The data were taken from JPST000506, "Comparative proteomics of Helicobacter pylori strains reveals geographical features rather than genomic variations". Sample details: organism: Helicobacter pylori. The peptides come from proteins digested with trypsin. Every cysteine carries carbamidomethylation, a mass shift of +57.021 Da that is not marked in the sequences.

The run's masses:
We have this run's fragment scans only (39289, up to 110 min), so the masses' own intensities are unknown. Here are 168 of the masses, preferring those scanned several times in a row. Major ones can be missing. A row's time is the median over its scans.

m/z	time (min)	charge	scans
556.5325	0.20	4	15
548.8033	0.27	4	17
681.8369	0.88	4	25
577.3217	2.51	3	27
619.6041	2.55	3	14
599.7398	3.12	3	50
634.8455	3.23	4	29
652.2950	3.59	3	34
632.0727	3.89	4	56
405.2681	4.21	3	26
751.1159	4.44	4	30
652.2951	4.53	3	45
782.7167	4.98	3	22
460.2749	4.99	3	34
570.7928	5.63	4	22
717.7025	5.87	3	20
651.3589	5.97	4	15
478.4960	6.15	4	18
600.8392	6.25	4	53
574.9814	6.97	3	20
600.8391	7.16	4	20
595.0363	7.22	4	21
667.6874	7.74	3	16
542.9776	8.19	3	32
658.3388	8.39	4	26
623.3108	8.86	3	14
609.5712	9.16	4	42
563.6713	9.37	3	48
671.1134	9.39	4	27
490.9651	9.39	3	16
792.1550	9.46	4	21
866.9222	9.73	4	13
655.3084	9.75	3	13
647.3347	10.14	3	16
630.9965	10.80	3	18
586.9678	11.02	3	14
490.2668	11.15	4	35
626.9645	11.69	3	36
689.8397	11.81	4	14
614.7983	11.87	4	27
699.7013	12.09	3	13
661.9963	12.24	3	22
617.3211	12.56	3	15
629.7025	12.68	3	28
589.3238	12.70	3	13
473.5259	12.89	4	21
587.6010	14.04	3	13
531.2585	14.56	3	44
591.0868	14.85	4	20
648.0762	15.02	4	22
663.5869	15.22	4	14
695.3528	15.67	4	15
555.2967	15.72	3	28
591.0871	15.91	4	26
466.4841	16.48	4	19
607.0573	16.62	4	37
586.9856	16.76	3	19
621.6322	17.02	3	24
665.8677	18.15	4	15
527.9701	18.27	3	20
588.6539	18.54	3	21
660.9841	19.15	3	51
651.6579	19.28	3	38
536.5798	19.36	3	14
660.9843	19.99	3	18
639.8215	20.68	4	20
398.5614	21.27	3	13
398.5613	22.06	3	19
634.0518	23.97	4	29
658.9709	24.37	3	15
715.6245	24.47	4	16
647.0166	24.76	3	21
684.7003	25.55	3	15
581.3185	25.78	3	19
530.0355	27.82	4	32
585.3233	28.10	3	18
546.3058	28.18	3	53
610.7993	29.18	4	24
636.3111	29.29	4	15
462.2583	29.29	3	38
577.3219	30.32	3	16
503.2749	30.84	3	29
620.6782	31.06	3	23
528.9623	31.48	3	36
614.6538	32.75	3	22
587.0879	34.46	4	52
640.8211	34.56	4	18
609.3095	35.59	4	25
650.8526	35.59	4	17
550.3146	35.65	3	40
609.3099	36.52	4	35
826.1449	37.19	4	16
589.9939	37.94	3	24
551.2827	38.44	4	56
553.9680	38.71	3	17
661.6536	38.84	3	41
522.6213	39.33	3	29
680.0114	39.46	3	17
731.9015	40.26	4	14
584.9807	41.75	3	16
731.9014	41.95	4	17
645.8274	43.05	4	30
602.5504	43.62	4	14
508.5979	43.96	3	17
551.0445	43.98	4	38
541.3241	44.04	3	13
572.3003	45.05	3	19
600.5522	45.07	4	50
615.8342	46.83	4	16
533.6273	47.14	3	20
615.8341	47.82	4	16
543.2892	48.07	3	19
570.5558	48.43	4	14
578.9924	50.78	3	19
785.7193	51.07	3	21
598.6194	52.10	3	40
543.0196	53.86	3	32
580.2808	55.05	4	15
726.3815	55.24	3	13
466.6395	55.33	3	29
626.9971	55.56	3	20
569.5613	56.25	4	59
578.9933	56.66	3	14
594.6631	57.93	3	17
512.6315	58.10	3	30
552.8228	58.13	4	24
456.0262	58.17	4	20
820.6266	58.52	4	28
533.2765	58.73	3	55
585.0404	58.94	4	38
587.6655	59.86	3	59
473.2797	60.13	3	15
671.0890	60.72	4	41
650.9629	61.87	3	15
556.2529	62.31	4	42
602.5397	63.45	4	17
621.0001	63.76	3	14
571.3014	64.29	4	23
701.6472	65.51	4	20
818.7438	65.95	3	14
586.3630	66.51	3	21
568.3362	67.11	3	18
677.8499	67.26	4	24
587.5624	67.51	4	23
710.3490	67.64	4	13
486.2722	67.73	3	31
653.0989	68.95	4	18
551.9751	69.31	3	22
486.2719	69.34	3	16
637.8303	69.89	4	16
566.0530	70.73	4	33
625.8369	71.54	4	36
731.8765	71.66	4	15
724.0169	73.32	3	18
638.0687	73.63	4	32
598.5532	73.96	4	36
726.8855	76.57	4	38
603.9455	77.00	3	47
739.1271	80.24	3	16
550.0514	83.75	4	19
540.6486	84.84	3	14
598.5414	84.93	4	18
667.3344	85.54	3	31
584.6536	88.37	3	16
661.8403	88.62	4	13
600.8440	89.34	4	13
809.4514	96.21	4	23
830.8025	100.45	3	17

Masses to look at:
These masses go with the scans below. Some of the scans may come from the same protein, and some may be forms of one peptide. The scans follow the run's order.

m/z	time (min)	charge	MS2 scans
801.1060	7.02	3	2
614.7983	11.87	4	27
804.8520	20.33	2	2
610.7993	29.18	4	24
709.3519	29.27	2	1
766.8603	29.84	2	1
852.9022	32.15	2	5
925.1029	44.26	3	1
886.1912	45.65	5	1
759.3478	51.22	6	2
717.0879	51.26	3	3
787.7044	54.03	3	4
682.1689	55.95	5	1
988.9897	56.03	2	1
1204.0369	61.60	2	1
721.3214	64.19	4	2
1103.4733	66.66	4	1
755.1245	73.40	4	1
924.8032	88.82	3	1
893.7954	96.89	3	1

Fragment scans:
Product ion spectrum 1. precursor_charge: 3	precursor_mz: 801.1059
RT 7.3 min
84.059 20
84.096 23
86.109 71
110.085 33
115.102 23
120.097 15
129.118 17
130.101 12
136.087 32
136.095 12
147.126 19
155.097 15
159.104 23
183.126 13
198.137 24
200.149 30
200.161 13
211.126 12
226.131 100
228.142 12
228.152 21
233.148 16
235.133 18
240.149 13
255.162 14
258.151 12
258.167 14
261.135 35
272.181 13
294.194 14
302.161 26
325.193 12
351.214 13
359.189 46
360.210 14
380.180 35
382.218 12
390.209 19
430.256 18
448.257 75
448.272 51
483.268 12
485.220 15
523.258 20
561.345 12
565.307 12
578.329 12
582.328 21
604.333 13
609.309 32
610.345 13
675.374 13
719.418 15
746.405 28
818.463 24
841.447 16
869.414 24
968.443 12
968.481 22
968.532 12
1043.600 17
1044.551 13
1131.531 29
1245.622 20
Rank 1: QKSSSVFSHKTIVLTGTLSKPR
Confidence in the match: low, 60%
Competing matches: INQLNQAASGFGGVGQAAGFPLKR (very low, 5%); another sequence or form (very low, 35%)
Different peptides fit this precursor.
Source protein: a variant or close relative of DNA ligase (ligA, A0AAE7P7U8), if the peptide is right
What each peak is, assuming the first: 272.181: y_2 | 351.214: y_6²⁺ | 430.256: y_8²⁺ | 609.309: b_11²⁺ | 746.405: b_7-H2O

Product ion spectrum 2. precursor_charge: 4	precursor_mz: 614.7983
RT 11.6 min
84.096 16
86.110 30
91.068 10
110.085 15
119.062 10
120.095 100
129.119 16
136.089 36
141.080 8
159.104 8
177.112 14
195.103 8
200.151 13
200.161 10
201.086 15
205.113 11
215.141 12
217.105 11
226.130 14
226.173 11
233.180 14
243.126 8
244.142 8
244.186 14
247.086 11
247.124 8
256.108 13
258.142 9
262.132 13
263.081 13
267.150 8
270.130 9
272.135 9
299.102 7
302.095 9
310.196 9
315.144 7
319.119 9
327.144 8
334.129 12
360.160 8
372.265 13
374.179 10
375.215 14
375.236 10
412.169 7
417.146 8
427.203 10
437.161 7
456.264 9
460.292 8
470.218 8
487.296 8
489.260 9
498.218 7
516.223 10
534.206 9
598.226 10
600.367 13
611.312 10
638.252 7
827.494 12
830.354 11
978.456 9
Rank 1: ADM(ox)YTYGFGTDMLFNIIDKPK
Confidence in the match: low, 50%
Competing matches: ADMYTYGFGTDM(ox)LFNIIDKPK (low, 40%)
These differ only in where the modification sits.
Source protein: Outer membrane protein (B0X69_07355, A0A4Y4WT58)
What each peak is, assuming the first: 372.265: y_3 | 487.296: y_4 | 244.142: y_4²⁺ | 600.367: y_5 | 827.494: y_7 | 598.226: b_5

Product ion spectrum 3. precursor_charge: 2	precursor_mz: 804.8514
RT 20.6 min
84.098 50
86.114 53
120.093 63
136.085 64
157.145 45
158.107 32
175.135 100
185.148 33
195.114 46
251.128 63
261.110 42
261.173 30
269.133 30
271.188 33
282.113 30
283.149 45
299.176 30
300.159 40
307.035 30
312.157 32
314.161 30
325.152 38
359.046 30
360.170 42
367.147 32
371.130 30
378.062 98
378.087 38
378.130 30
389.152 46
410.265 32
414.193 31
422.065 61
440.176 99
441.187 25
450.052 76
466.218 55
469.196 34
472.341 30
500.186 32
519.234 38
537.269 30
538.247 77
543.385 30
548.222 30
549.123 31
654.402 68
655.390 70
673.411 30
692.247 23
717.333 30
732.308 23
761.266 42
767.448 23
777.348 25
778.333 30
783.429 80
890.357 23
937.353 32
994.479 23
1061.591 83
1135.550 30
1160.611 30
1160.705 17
Rank 1: no peptide assigned

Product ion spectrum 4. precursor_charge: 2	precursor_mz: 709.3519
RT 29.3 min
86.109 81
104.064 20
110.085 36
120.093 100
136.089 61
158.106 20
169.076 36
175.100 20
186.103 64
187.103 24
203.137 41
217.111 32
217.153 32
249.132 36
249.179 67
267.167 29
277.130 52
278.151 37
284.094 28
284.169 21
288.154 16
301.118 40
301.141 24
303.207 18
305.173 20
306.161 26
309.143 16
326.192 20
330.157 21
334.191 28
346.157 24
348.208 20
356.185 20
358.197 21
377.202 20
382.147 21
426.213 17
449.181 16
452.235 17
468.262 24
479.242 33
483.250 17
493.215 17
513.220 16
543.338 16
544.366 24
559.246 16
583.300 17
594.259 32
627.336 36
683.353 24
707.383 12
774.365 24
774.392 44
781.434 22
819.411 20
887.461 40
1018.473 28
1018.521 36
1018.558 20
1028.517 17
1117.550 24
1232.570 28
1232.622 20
Rank 1: NADVMLFSAFFR
Confidence in the match: very high, 99%
Source protein: Oxidoreductase (B0X41_05715, A0AB36KED2)
What each peak is: 627.336: y_5 | 774.392: y_6 | 887.461: y_7 | 1018.521: y_8 | 1117.550: y_9 | 1232.622: y_10 | 301.118: b_3 | 452.235: y_3-NH3 | 284.094: b_3-NH3 | 513.220: b_5-H2O | 774.365: b_7-NH3

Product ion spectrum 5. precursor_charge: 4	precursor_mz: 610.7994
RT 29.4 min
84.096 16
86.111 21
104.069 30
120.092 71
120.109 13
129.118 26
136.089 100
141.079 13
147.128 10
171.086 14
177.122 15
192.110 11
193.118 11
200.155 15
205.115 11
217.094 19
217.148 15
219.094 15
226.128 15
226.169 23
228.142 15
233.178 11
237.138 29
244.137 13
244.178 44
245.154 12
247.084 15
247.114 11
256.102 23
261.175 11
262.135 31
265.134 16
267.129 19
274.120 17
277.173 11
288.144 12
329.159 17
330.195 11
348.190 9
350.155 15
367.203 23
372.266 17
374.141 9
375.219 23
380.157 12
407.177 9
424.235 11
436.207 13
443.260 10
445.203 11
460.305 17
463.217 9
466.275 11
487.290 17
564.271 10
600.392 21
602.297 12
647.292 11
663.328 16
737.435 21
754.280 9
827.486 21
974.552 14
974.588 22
Rank 1: ADMYTYGFGTDMLFNIIDKPK
Confidence in the match: high, 90%
Source protein: Outer membrane protein (B0X69_07355, A0A4Y4WT58)
What each peak is: 372.266: y_3 | 487.290: y_4 | 600.392: y_5 | 827.486: y_7 | 974.552: y_8

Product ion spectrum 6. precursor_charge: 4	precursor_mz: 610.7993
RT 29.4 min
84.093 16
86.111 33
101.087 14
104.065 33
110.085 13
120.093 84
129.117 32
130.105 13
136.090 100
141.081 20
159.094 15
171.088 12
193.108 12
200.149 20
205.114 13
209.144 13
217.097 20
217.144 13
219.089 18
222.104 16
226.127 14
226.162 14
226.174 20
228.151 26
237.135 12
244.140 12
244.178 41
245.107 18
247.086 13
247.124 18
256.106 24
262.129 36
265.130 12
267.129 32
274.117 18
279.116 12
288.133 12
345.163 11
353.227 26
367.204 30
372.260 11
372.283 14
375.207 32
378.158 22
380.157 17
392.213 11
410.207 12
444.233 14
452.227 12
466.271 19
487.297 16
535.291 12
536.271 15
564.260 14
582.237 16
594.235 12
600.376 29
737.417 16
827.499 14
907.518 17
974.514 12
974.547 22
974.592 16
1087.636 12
Same precursor as scan 5 and at about the same time. The peaks in common include that scan's y_3, y_4, y_7 and y_8.
Rank 1: ADMYTYGFGTDMLFNIIDKPK
Confidence in the match: high, 90%
Source protein: Outer membrane protein (B0X69_07355, A0A4Y4WT58)
What each peak is: 372.260: y_3 | 487.297: y_4 | 244.140: y_4²⁺ | 600.376: y_5 | 827.499: y_7 | 974.547: y_8 | 1087.636: y_9 | 582.237: b_5 | 737.417: y_13-H2O²⁺

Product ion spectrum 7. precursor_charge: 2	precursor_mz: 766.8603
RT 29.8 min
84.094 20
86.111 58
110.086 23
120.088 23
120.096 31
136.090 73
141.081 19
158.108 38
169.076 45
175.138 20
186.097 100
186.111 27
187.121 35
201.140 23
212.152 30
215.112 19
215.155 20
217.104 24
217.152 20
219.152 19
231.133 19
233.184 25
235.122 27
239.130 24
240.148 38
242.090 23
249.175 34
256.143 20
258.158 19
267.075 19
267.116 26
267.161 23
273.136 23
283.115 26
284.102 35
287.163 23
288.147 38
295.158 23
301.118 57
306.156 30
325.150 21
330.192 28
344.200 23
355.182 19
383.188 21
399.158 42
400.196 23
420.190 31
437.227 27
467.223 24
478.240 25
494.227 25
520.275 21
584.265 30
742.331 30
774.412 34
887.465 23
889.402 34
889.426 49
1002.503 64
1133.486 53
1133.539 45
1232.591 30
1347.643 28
Against scan 4, the neutral mass is about 115.02 Da heavier. The peaks in common include scan 4's b_3. Moved by the same mass: scan 4's y_6 to 889.426 (y_7 here), y_8 to 1133.539 (y_9 here), y_9 to 1232.591 (y_10 here), y_10 to 1347.643 (y_11 here).
Rank 1: NADVMLFSAFFRD
Confidence in the match: very high, 99%
Source protein: Oxidoreductase (B0X41_05715, A0AB36KED2)
What each peak is: 437.227: y_3 | 584.265: y_4 | 742.331: y_6 | 889.426: y_7 | 1002.503: y_8 | 1133.539: y_9 | 1232.591: y_10 | 1347.643: y_11 | 301.118: b_3 | 400.196: b_4 | 420.190: y_3-NH3 | 344.200: internal VML

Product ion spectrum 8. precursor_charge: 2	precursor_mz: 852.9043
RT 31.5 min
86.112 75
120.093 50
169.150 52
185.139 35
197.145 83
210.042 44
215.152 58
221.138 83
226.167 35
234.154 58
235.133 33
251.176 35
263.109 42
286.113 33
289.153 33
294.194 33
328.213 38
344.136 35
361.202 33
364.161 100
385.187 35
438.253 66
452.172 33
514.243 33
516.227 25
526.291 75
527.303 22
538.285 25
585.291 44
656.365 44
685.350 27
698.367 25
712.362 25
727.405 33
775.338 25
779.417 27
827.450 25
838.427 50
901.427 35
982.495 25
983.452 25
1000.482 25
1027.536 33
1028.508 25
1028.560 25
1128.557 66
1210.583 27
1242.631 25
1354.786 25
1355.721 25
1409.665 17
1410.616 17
Rank 1: TFDMPVLMNAFGSFK
Confidence in the match: high, 90%
Source protein: a variant or close relative of Menaquinone biosynthesis decarboxylase (F7218_05905, A0A7K1P194)
What each peak is: 585.291: y_5 | 656.365: y_6 | 901.427: y_8 | 1210.583: y_11 | 364.161: b_3

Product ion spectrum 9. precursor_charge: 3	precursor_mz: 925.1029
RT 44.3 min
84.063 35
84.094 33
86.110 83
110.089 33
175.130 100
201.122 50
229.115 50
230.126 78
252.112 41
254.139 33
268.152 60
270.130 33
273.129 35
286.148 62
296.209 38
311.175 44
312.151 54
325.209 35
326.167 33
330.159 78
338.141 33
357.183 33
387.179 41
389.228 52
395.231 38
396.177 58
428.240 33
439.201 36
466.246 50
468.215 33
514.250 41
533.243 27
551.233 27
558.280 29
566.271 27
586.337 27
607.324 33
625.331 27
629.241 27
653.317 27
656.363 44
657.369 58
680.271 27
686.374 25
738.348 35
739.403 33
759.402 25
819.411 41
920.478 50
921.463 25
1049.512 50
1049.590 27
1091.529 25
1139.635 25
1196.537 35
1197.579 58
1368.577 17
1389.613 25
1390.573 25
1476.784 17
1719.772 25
Rank 1: LGWFSWFNMM(ox)LFSWFKSSHYR
Confidence in the match: very low, 35%
Competing matches: LGWFSWFNM(ox)MLFSWFKSSHYR (very low, 20%); another sequence or form (low, 45%)
These differ only in where the modification sits.
Source protein: Glycosyltransferase family 4 protein (C2842_02185, A0AAC8SAL9), if the peptide is right
What each peak is, assuming the first: 1197.579: y_9 | 357.183: b_3 | 273.129: y_4-NH3²⁺ | 759.402: y_6-H2O

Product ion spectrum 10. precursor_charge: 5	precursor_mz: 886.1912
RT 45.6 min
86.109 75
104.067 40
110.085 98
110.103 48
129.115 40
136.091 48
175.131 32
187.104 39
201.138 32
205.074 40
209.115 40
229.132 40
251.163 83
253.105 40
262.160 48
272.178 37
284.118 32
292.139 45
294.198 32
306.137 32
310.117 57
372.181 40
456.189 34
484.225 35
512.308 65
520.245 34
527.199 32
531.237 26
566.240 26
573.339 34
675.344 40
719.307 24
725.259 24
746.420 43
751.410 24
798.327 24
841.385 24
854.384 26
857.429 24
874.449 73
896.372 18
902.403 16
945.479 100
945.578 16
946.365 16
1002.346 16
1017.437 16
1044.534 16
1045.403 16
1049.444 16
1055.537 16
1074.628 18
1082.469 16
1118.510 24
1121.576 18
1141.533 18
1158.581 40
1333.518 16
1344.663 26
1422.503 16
Rank 1: MGNANMIDSM(ox)IHDGLWDAFNDYHM(ox)GITADNVAQAYHISR
Confidence in the match: very low, 15%
Competing matches: MGNANM(ox)IDSMIHDGLWDAFNDYHM(ox)GITADNVAQAYHISR (very low, 10%); MGNANM(ox)IDSM(ox)IHDGLWDAFNDYHMGITADNVAQAYHISR (very low, 10%); M(ox)GNANMIDSMIHDGLWDAFNDYHM(ox)GITADNVAQAYHISR (very low, 10%); another sequence or form (low, 55%)
These differ only in where the modification sits.
Source protein: Acetyl-CoA C-acetyltransferase (EC547_00050, A0AB37V1Y6), if the peptide is right
What each peak is, assuming the first: 262.160: y_2 | 512.308: y_4 | 675.344: y_5 | 746.420: y_6 | 874.449: y_7 | 945.479: y_8 | 1044.534: y_9 | 1158.581: y_10 | 1344.663: y_12 | 857.429: y_7-NH3 | 1141.533: y_10-NH3 | 310.117: internal HDG | 129.115: imm R

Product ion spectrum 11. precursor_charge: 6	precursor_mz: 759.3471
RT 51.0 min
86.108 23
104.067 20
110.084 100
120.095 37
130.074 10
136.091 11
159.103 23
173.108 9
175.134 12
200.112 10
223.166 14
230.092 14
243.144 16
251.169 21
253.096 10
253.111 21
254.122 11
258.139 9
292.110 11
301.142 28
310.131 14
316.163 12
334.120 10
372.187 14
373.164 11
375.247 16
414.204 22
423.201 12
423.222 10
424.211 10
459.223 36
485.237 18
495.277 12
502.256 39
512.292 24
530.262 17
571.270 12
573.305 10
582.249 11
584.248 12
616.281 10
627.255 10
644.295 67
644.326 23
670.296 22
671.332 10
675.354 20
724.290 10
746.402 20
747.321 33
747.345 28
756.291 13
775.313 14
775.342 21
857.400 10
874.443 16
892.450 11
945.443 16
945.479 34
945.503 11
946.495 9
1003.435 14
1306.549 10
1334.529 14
Rank 1: RMGNANMIDSMIHDGLWDAFNDYHMGITADNVAQAYHISR
Confidence in the match: high, 90%
Source protein: Acetyl-CoA C-acetyltransferase (EC547_00050, A0AB37V1Y6)
What each peak is: 375.247: y_3 | 512.292: y_4 | 675.354: y_5 | 746.402: y_6 | 874.443: y_7 | 945.479: y_8 | 459.223: b_4 | 530.262: b_5 | 644.295: b_6 | 775.342: b_7 | 1003.435: b_9 | 1334.529: b_23²⁺ | 495.277: y_4-NH3 | 857.400: y_7-NH3 | 571.270: y_10-NH3²⁺ | 627.255: b_6-NH3 | 502.256: a_5 | 747.345: a_7 | 423.201: internal IHDG | 946.495: y_8 M+1

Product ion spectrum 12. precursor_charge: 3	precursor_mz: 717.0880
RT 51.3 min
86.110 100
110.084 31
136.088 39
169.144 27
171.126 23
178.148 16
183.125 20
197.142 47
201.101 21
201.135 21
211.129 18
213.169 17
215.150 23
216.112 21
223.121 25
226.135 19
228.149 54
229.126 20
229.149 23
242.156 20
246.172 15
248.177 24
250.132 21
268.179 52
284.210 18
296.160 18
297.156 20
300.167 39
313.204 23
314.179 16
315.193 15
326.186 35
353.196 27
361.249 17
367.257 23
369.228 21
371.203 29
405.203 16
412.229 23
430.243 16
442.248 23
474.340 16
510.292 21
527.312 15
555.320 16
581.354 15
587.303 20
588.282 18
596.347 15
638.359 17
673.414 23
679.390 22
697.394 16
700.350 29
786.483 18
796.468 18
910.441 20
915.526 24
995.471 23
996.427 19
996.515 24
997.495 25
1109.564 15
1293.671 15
Rank 1: SGAITPVAVLEPVEIAGAIITK
Confidence in the match: high, 90%
Source protein: DNA ligase (ligA, A0AAE7P7U8)
What each peak is: 361.249: y_3 | 474.340: y_4 | 673.414: y_7 | 786.483: y_8 | 915.526: y_9 | 430.243: b_5 | 697.394: b_8 | 796.468: b_9 | 229.149: y_4-NH3²⁺ | 412.229: b_5-H2O | 679.390: b_8-H2O

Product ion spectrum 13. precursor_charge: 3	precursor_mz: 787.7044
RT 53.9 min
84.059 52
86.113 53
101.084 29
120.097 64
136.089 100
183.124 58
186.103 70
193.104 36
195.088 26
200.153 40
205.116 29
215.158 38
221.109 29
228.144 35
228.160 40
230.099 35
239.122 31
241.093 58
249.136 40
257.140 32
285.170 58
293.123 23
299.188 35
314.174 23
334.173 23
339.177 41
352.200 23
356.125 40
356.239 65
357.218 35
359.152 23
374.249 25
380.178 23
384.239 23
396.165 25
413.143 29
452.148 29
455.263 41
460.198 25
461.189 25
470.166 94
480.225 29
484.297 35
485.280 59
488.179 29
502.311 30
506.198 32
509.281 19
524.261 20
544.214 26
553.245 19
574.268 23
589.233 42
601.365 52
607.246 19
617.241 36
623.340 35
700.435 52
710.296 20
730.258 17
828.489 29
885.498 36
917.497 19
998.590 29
Rank 1: none found

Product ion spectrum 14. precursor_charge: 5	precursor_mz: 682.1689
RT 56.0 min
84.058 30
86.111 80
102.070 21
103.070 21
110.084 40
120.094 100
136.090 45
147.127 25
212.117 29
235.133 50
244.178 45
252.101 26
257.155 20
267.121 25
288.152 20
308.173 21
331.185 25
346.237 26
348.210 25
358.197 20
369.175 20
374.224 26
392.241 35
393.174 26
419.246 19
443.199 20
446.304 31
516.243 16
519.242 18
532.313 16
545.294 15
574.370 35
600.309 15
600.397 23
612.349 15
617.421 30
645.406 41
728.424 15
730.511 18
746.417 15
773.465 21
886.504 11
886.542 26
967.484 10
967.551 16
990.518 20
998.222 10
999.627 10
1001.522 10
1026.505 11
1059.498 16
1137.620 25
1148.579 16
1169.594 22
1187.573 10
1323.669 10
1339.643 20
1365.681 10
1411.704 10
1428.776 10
Rank 1: APHLLLLAGIQGDEPGGFNAANLFLMHYSVLK
Confidence in the match: high, 90%
Source protein: Purine-nucleoside phosphorylase (HK440_02740, A0AAE7ASV4)
What each peak is: 446.304: y_4 | 746.417: y_6 | 990.518: y_8 | 1137.620: y_9 | 419.246: b_4 | 532.313: b_5 | 645.406: b_6 | 886.542: b_9 | 999.627: b_10 | 1428.776: b_14 | 728.424: y_6-H2O | 288.152: b_3-H2O | 1411.704: b_14-NH3

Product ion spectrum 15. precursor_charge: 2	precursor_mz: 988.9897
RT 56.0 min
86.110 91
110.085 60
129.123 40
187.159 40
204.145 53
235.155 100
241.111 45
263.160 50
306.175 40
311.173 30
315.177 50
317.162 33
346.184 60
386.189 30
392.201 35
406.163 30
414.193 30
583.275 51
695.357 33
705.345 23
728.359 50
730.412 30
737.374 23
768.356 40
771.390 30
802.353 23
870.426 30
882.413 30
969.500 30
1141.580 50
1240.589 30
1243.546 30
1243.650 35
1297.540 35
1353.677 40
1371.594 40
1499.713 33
Rank 1: no peptide assigned

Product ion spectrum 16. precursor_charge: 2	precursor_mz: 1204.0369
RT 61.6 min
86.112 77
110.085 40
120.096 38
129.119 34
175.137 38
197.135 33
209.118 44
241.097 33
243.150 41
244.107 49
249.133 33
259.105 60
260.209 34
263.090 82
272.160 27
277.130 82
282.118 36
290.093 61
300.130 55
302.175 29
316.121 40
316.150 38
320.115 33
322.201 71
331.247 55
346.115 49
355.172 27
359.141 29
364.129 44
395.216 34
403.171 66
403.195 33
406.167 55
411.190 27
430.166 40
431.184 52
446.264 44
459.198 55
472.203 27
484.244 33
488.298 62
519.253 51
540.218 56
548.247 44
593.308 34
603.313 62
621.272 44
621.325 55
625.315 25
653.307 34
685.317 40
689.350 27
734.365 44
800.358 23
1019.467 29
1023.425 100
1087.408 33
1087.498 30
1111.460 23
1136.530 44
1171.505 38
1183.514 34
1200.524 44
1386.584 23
Rank 1: DM(ox)TIAHLCEIFEEINEDALK
Confidence in the match: high, 90%
Source protein: 2-oxoacid:ferredoxin oxidoreductase subunit alpha (RGC53_05220, A0A293SDE7)
What each peak is: 260.209: y_2 | 331.247: y_3 | 446.264: y_4 | 689.350: y_6 | 364.129: b_3 | 548.247: b_5 | 685.317: b_6 | 1087.498: b_9 | 1200.524: b_10 | 300.130: b_3-CH4SO | 346.115: b_3-H2O | 459.198: b_4-H2O | 484.244: b_5-CH4SO

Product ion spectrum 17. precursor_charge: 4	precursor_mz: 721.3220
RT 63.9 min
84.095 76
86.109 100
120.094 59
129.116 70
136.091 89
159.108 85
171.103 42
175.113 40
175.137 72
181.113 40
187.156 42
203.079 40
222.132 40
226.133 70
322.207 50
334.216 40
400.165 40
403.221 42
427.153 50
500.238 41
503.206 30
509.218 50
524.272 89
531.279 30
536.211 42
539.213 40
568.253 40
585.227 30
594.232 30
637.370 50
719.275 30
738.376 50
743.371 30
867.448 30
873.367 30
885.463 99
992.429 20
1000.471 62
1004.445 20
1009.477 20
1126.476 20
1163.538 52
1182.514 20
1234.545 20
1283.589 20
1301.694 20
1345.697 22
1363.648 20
Rank 1: DSGWISLCTCNPQEAYDFTLMAFR
Confidence in the match: high, 90%
Source protein: a variant or close relative of 2-oxoacid:ferredoxin oxidoreductase subunit alpha (RGC53_05220, A0A293SDE7)
What each peak is: 175.113: y_1 | 524.272: y_4 | 637.370: y_5 | 738.376: y_6 | 885.463: y_7 | 1000.471: y_8 | 1163.538: y_9 | 1234.545: y_10 | 1363.648: y_11 | 867.448: y_7-H2O

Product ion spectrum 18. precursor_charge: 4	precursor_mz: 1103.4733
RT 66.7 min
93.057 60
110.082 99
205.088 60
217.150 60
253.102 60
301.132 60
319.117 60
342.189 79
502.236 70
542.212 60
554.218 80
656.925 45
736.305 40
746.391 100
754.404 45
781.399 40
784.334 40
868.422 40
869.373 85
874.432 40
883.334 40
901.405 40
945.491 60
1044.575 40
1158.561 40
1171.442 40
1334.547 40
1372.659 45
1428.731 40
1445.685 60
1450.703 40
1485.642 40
Rank 1: MGNANMIDSMIHDGLWDAFNDYHM(ox)GITADNVAQAYHISR
Confidence in the match: very low, 15%
Competing matches: MGNANMIDSM(ox)IHDGLWDAFNDYHMGITADNVAQAYHISR (very low, 15%); MGNANM(ox)IDSMIHDGLWDAFNDYHMGITADNVAQAYHISR (very low, 15%); M(ox)GNANMIDSMIHDGLWDAFNDYHMGITADNVAQAYHISR (very low, 15%); another sequence or form (low, 40%)
These differ only in where the modification sits.
Source protein: Acetyl-CoA C-acetyltransferase (EC547_00050, A0AB37V1Y6), if the peptide is right
What each peak is, assuming the first: 746.391: y_6 | 874.432: y_7 | 945.491: y_8 | 1044.575: y_9 | 1158.561: y_10 | 1445.685: y_13 | 1428.731: y_13-NH3

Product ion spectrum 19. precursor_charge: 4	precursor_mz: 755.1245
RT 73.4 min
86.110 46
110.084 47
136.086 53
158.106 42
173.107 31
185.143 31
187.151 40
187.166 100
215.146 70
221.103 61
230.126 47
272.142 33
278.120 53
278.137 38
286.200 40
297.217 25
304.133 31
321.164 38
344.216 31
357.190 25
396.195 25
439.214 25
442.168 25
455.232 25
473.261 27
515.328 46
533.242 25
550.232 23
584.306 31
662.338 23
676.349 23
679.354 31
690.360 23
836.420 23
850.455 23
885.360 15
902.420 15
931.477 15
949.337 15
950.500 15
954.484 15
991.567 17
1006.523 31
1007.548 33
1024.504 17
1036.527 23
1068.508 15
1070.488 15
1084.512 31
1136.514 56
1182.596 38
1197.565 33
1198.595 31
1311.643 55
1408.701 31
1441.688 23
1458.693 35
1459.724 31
Rank 1: not identified

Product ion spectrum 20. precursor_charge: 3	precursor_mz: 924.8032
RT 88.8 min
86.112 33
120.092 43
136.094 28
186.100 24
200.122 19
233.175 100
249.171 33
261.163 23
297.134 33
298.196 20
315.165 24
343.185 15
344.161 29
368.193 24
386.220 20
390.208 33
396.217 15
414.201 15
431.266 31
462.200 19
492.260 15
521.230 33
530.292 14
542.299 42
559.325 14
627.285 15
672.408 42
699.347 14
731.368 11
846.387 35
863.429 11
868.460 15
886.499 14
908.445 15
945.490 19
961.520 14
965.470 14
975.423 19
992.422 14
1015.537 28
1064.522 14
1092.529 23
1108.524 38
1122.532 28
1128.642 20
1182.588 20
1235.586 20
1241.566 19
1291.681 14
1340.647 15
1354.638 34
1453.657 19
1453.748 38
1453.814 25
Rank 1: LFEFGEQLRDFVYIEDVIQANVK
Confidence in the match: very high, 99%
Source protein: ADP-glyceromanno-heptose 6-epimerase (rfaD, A0AAE7PIW7)
What each peak is: 431.266: y_4 | 559.325: y_5 | 672.408: y_6 | 886.499: y_8 | 1015.537: y_9 | 1128.642: y_10 | 1291.681: y_11 | 961.520: y_16²⁺ | 261.163: b_2 | 390.208: b_3 | 1235.586: b_10 | 343.185: y_3-NH3 | 542.299: y_5-NH3 | 868.460: y_8-H2O | 233.175: a_2 | 462.200: internal FGEQ | 521.230: internal YIED

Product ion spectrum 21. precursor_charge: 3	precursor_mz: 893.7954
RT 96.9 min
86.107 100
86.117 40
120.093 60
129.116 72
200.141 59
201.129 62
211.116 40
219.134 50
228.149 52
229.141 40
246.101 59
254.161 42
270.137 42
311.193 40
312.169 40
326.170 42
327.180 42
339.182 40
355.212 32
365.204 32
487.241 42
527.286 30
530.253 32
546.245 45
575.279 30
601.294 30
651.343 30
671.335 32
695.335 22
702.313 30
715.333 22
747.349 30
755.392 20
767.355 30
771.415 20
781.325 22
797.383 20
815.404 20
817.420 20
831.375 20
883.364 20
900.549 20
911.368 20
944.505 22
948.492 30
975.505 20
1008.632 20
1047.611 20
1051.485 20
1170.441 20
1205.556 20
Rank 1: DIPGRNQPMYGLGVMTGYKHFIGK
Confidence in the match: low, 55%
Competing matches: another sequence or form (low, 45%)
Source protein: Outer membrane protein (B0X69_07355, A0A4Y4WT58), if the peptide is right
What each peak is: 326.170: b_3 | 327.180: b_6²⁺ | 815.404: b_15²⁺ | 201.129: a_2 | 129.116: imm R

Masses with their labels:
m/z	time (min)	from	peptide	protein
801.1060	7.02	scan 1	QKSSSVFSHKTIVLTGTLSKPR (uncertain)	a variant or close relative of ligA, if the peptide is right
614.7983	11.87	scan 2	ADM(ox)YTYGFGTDMLFNIIDKPK (site uncertain)	Outer membrane protein (A0A4Y4WT58)
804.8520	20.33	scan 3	unassigned	-
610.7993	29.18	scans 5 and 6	ADMYTYGFGTDMLFNIIDKPK	Outer membrane protein (A0A4Y4WT58)
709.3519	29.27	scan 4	NADVMLFSAFFR	Oxidoreductase (A0AB36KED2)
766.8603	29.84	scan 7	NADVMLFSAFFRD	Oxidoreductase (A0AB36KED2)
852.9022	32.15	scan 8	TFDMPVLMNAFGSFK	a variant or close relative of Menaquinone biosynthesis decarboxylase (A0A7K1P194)
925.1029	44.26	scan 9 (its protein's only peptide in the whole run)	LGWFSWFNMM(ox)LFSWFKSSHYR (only a guess)	Glycosyltransferase family 4 protein (A0AAC8SAL9), if the peptide is right (rests on one peptide)
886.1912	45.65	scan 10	MGNANMIDSM(ox)IHDGLWDAFNDYHM(ox)GITADNVAQAYHISR (only a guess)	Acetyl-CoA C-acetyltransferase (A0AB37V1Y6), if the peptide is right
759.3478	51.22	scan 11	RMGNANMIDSMIHDGLWDAFNDYHMGITADNVAQAYHISR	Acetyl-CoA C-acetyltransferase (A0AB37V1Y6)
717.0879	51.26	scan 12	SGAITPVAVLEPVEIAGAIITK	ligA
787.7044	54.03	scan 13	unassigned	-
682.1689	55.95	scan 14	APHLLLLAGIQGDEPGGFNAANLFLMHYSVLK	Purine-nucleoside phosphorylase (A0AAE7ASV4)
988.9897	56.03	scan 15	unassigned	-
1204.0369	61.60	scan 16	DM(ox)TIAHLCEIFEEINEDALK	2-oxoacid:ferredoxin oxidoreductase subunit alpha (A0A293SDE7)
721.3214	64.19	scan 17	DSGWISLCTCNPQEAYDFTLMAFR	a variant or close relative of 2-oxoacid:ferredoxin oxidoreductase subunit alpha (A0A293SDE7)
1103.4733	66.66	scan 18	MGNANMIDSMIHDGLWDAFNDYHM(ox)GITADNVAQAYHISR (only a guess)	Acetyl-CoA C-acetyltransferase (A0AB37V1Y6), if the peptide is right
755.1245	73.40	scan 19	unassigned	-
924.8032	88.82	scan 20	LFEFGEQLRDFVYIEDVIQANVK	rfaD
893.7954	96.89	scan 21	DIPGRNQPMYGLGVMTGYKHFIGK (uncertain)	Outer membrane protein (A0A4Y4WT58), if the peptide is right

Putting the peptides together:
- Scans 4 and 7: 2 peptides of Oxidoreductase (B0X41_05715, A0AB36KED2). These scans cover residues 398-410 of its 410 residues.
- Scans 16 and 17: 2 peptides of 2-oxoacid:ferredoxin oxidoreductase subunit alpha (RGC53_05220, A0A293SDE7) or of its close relatives.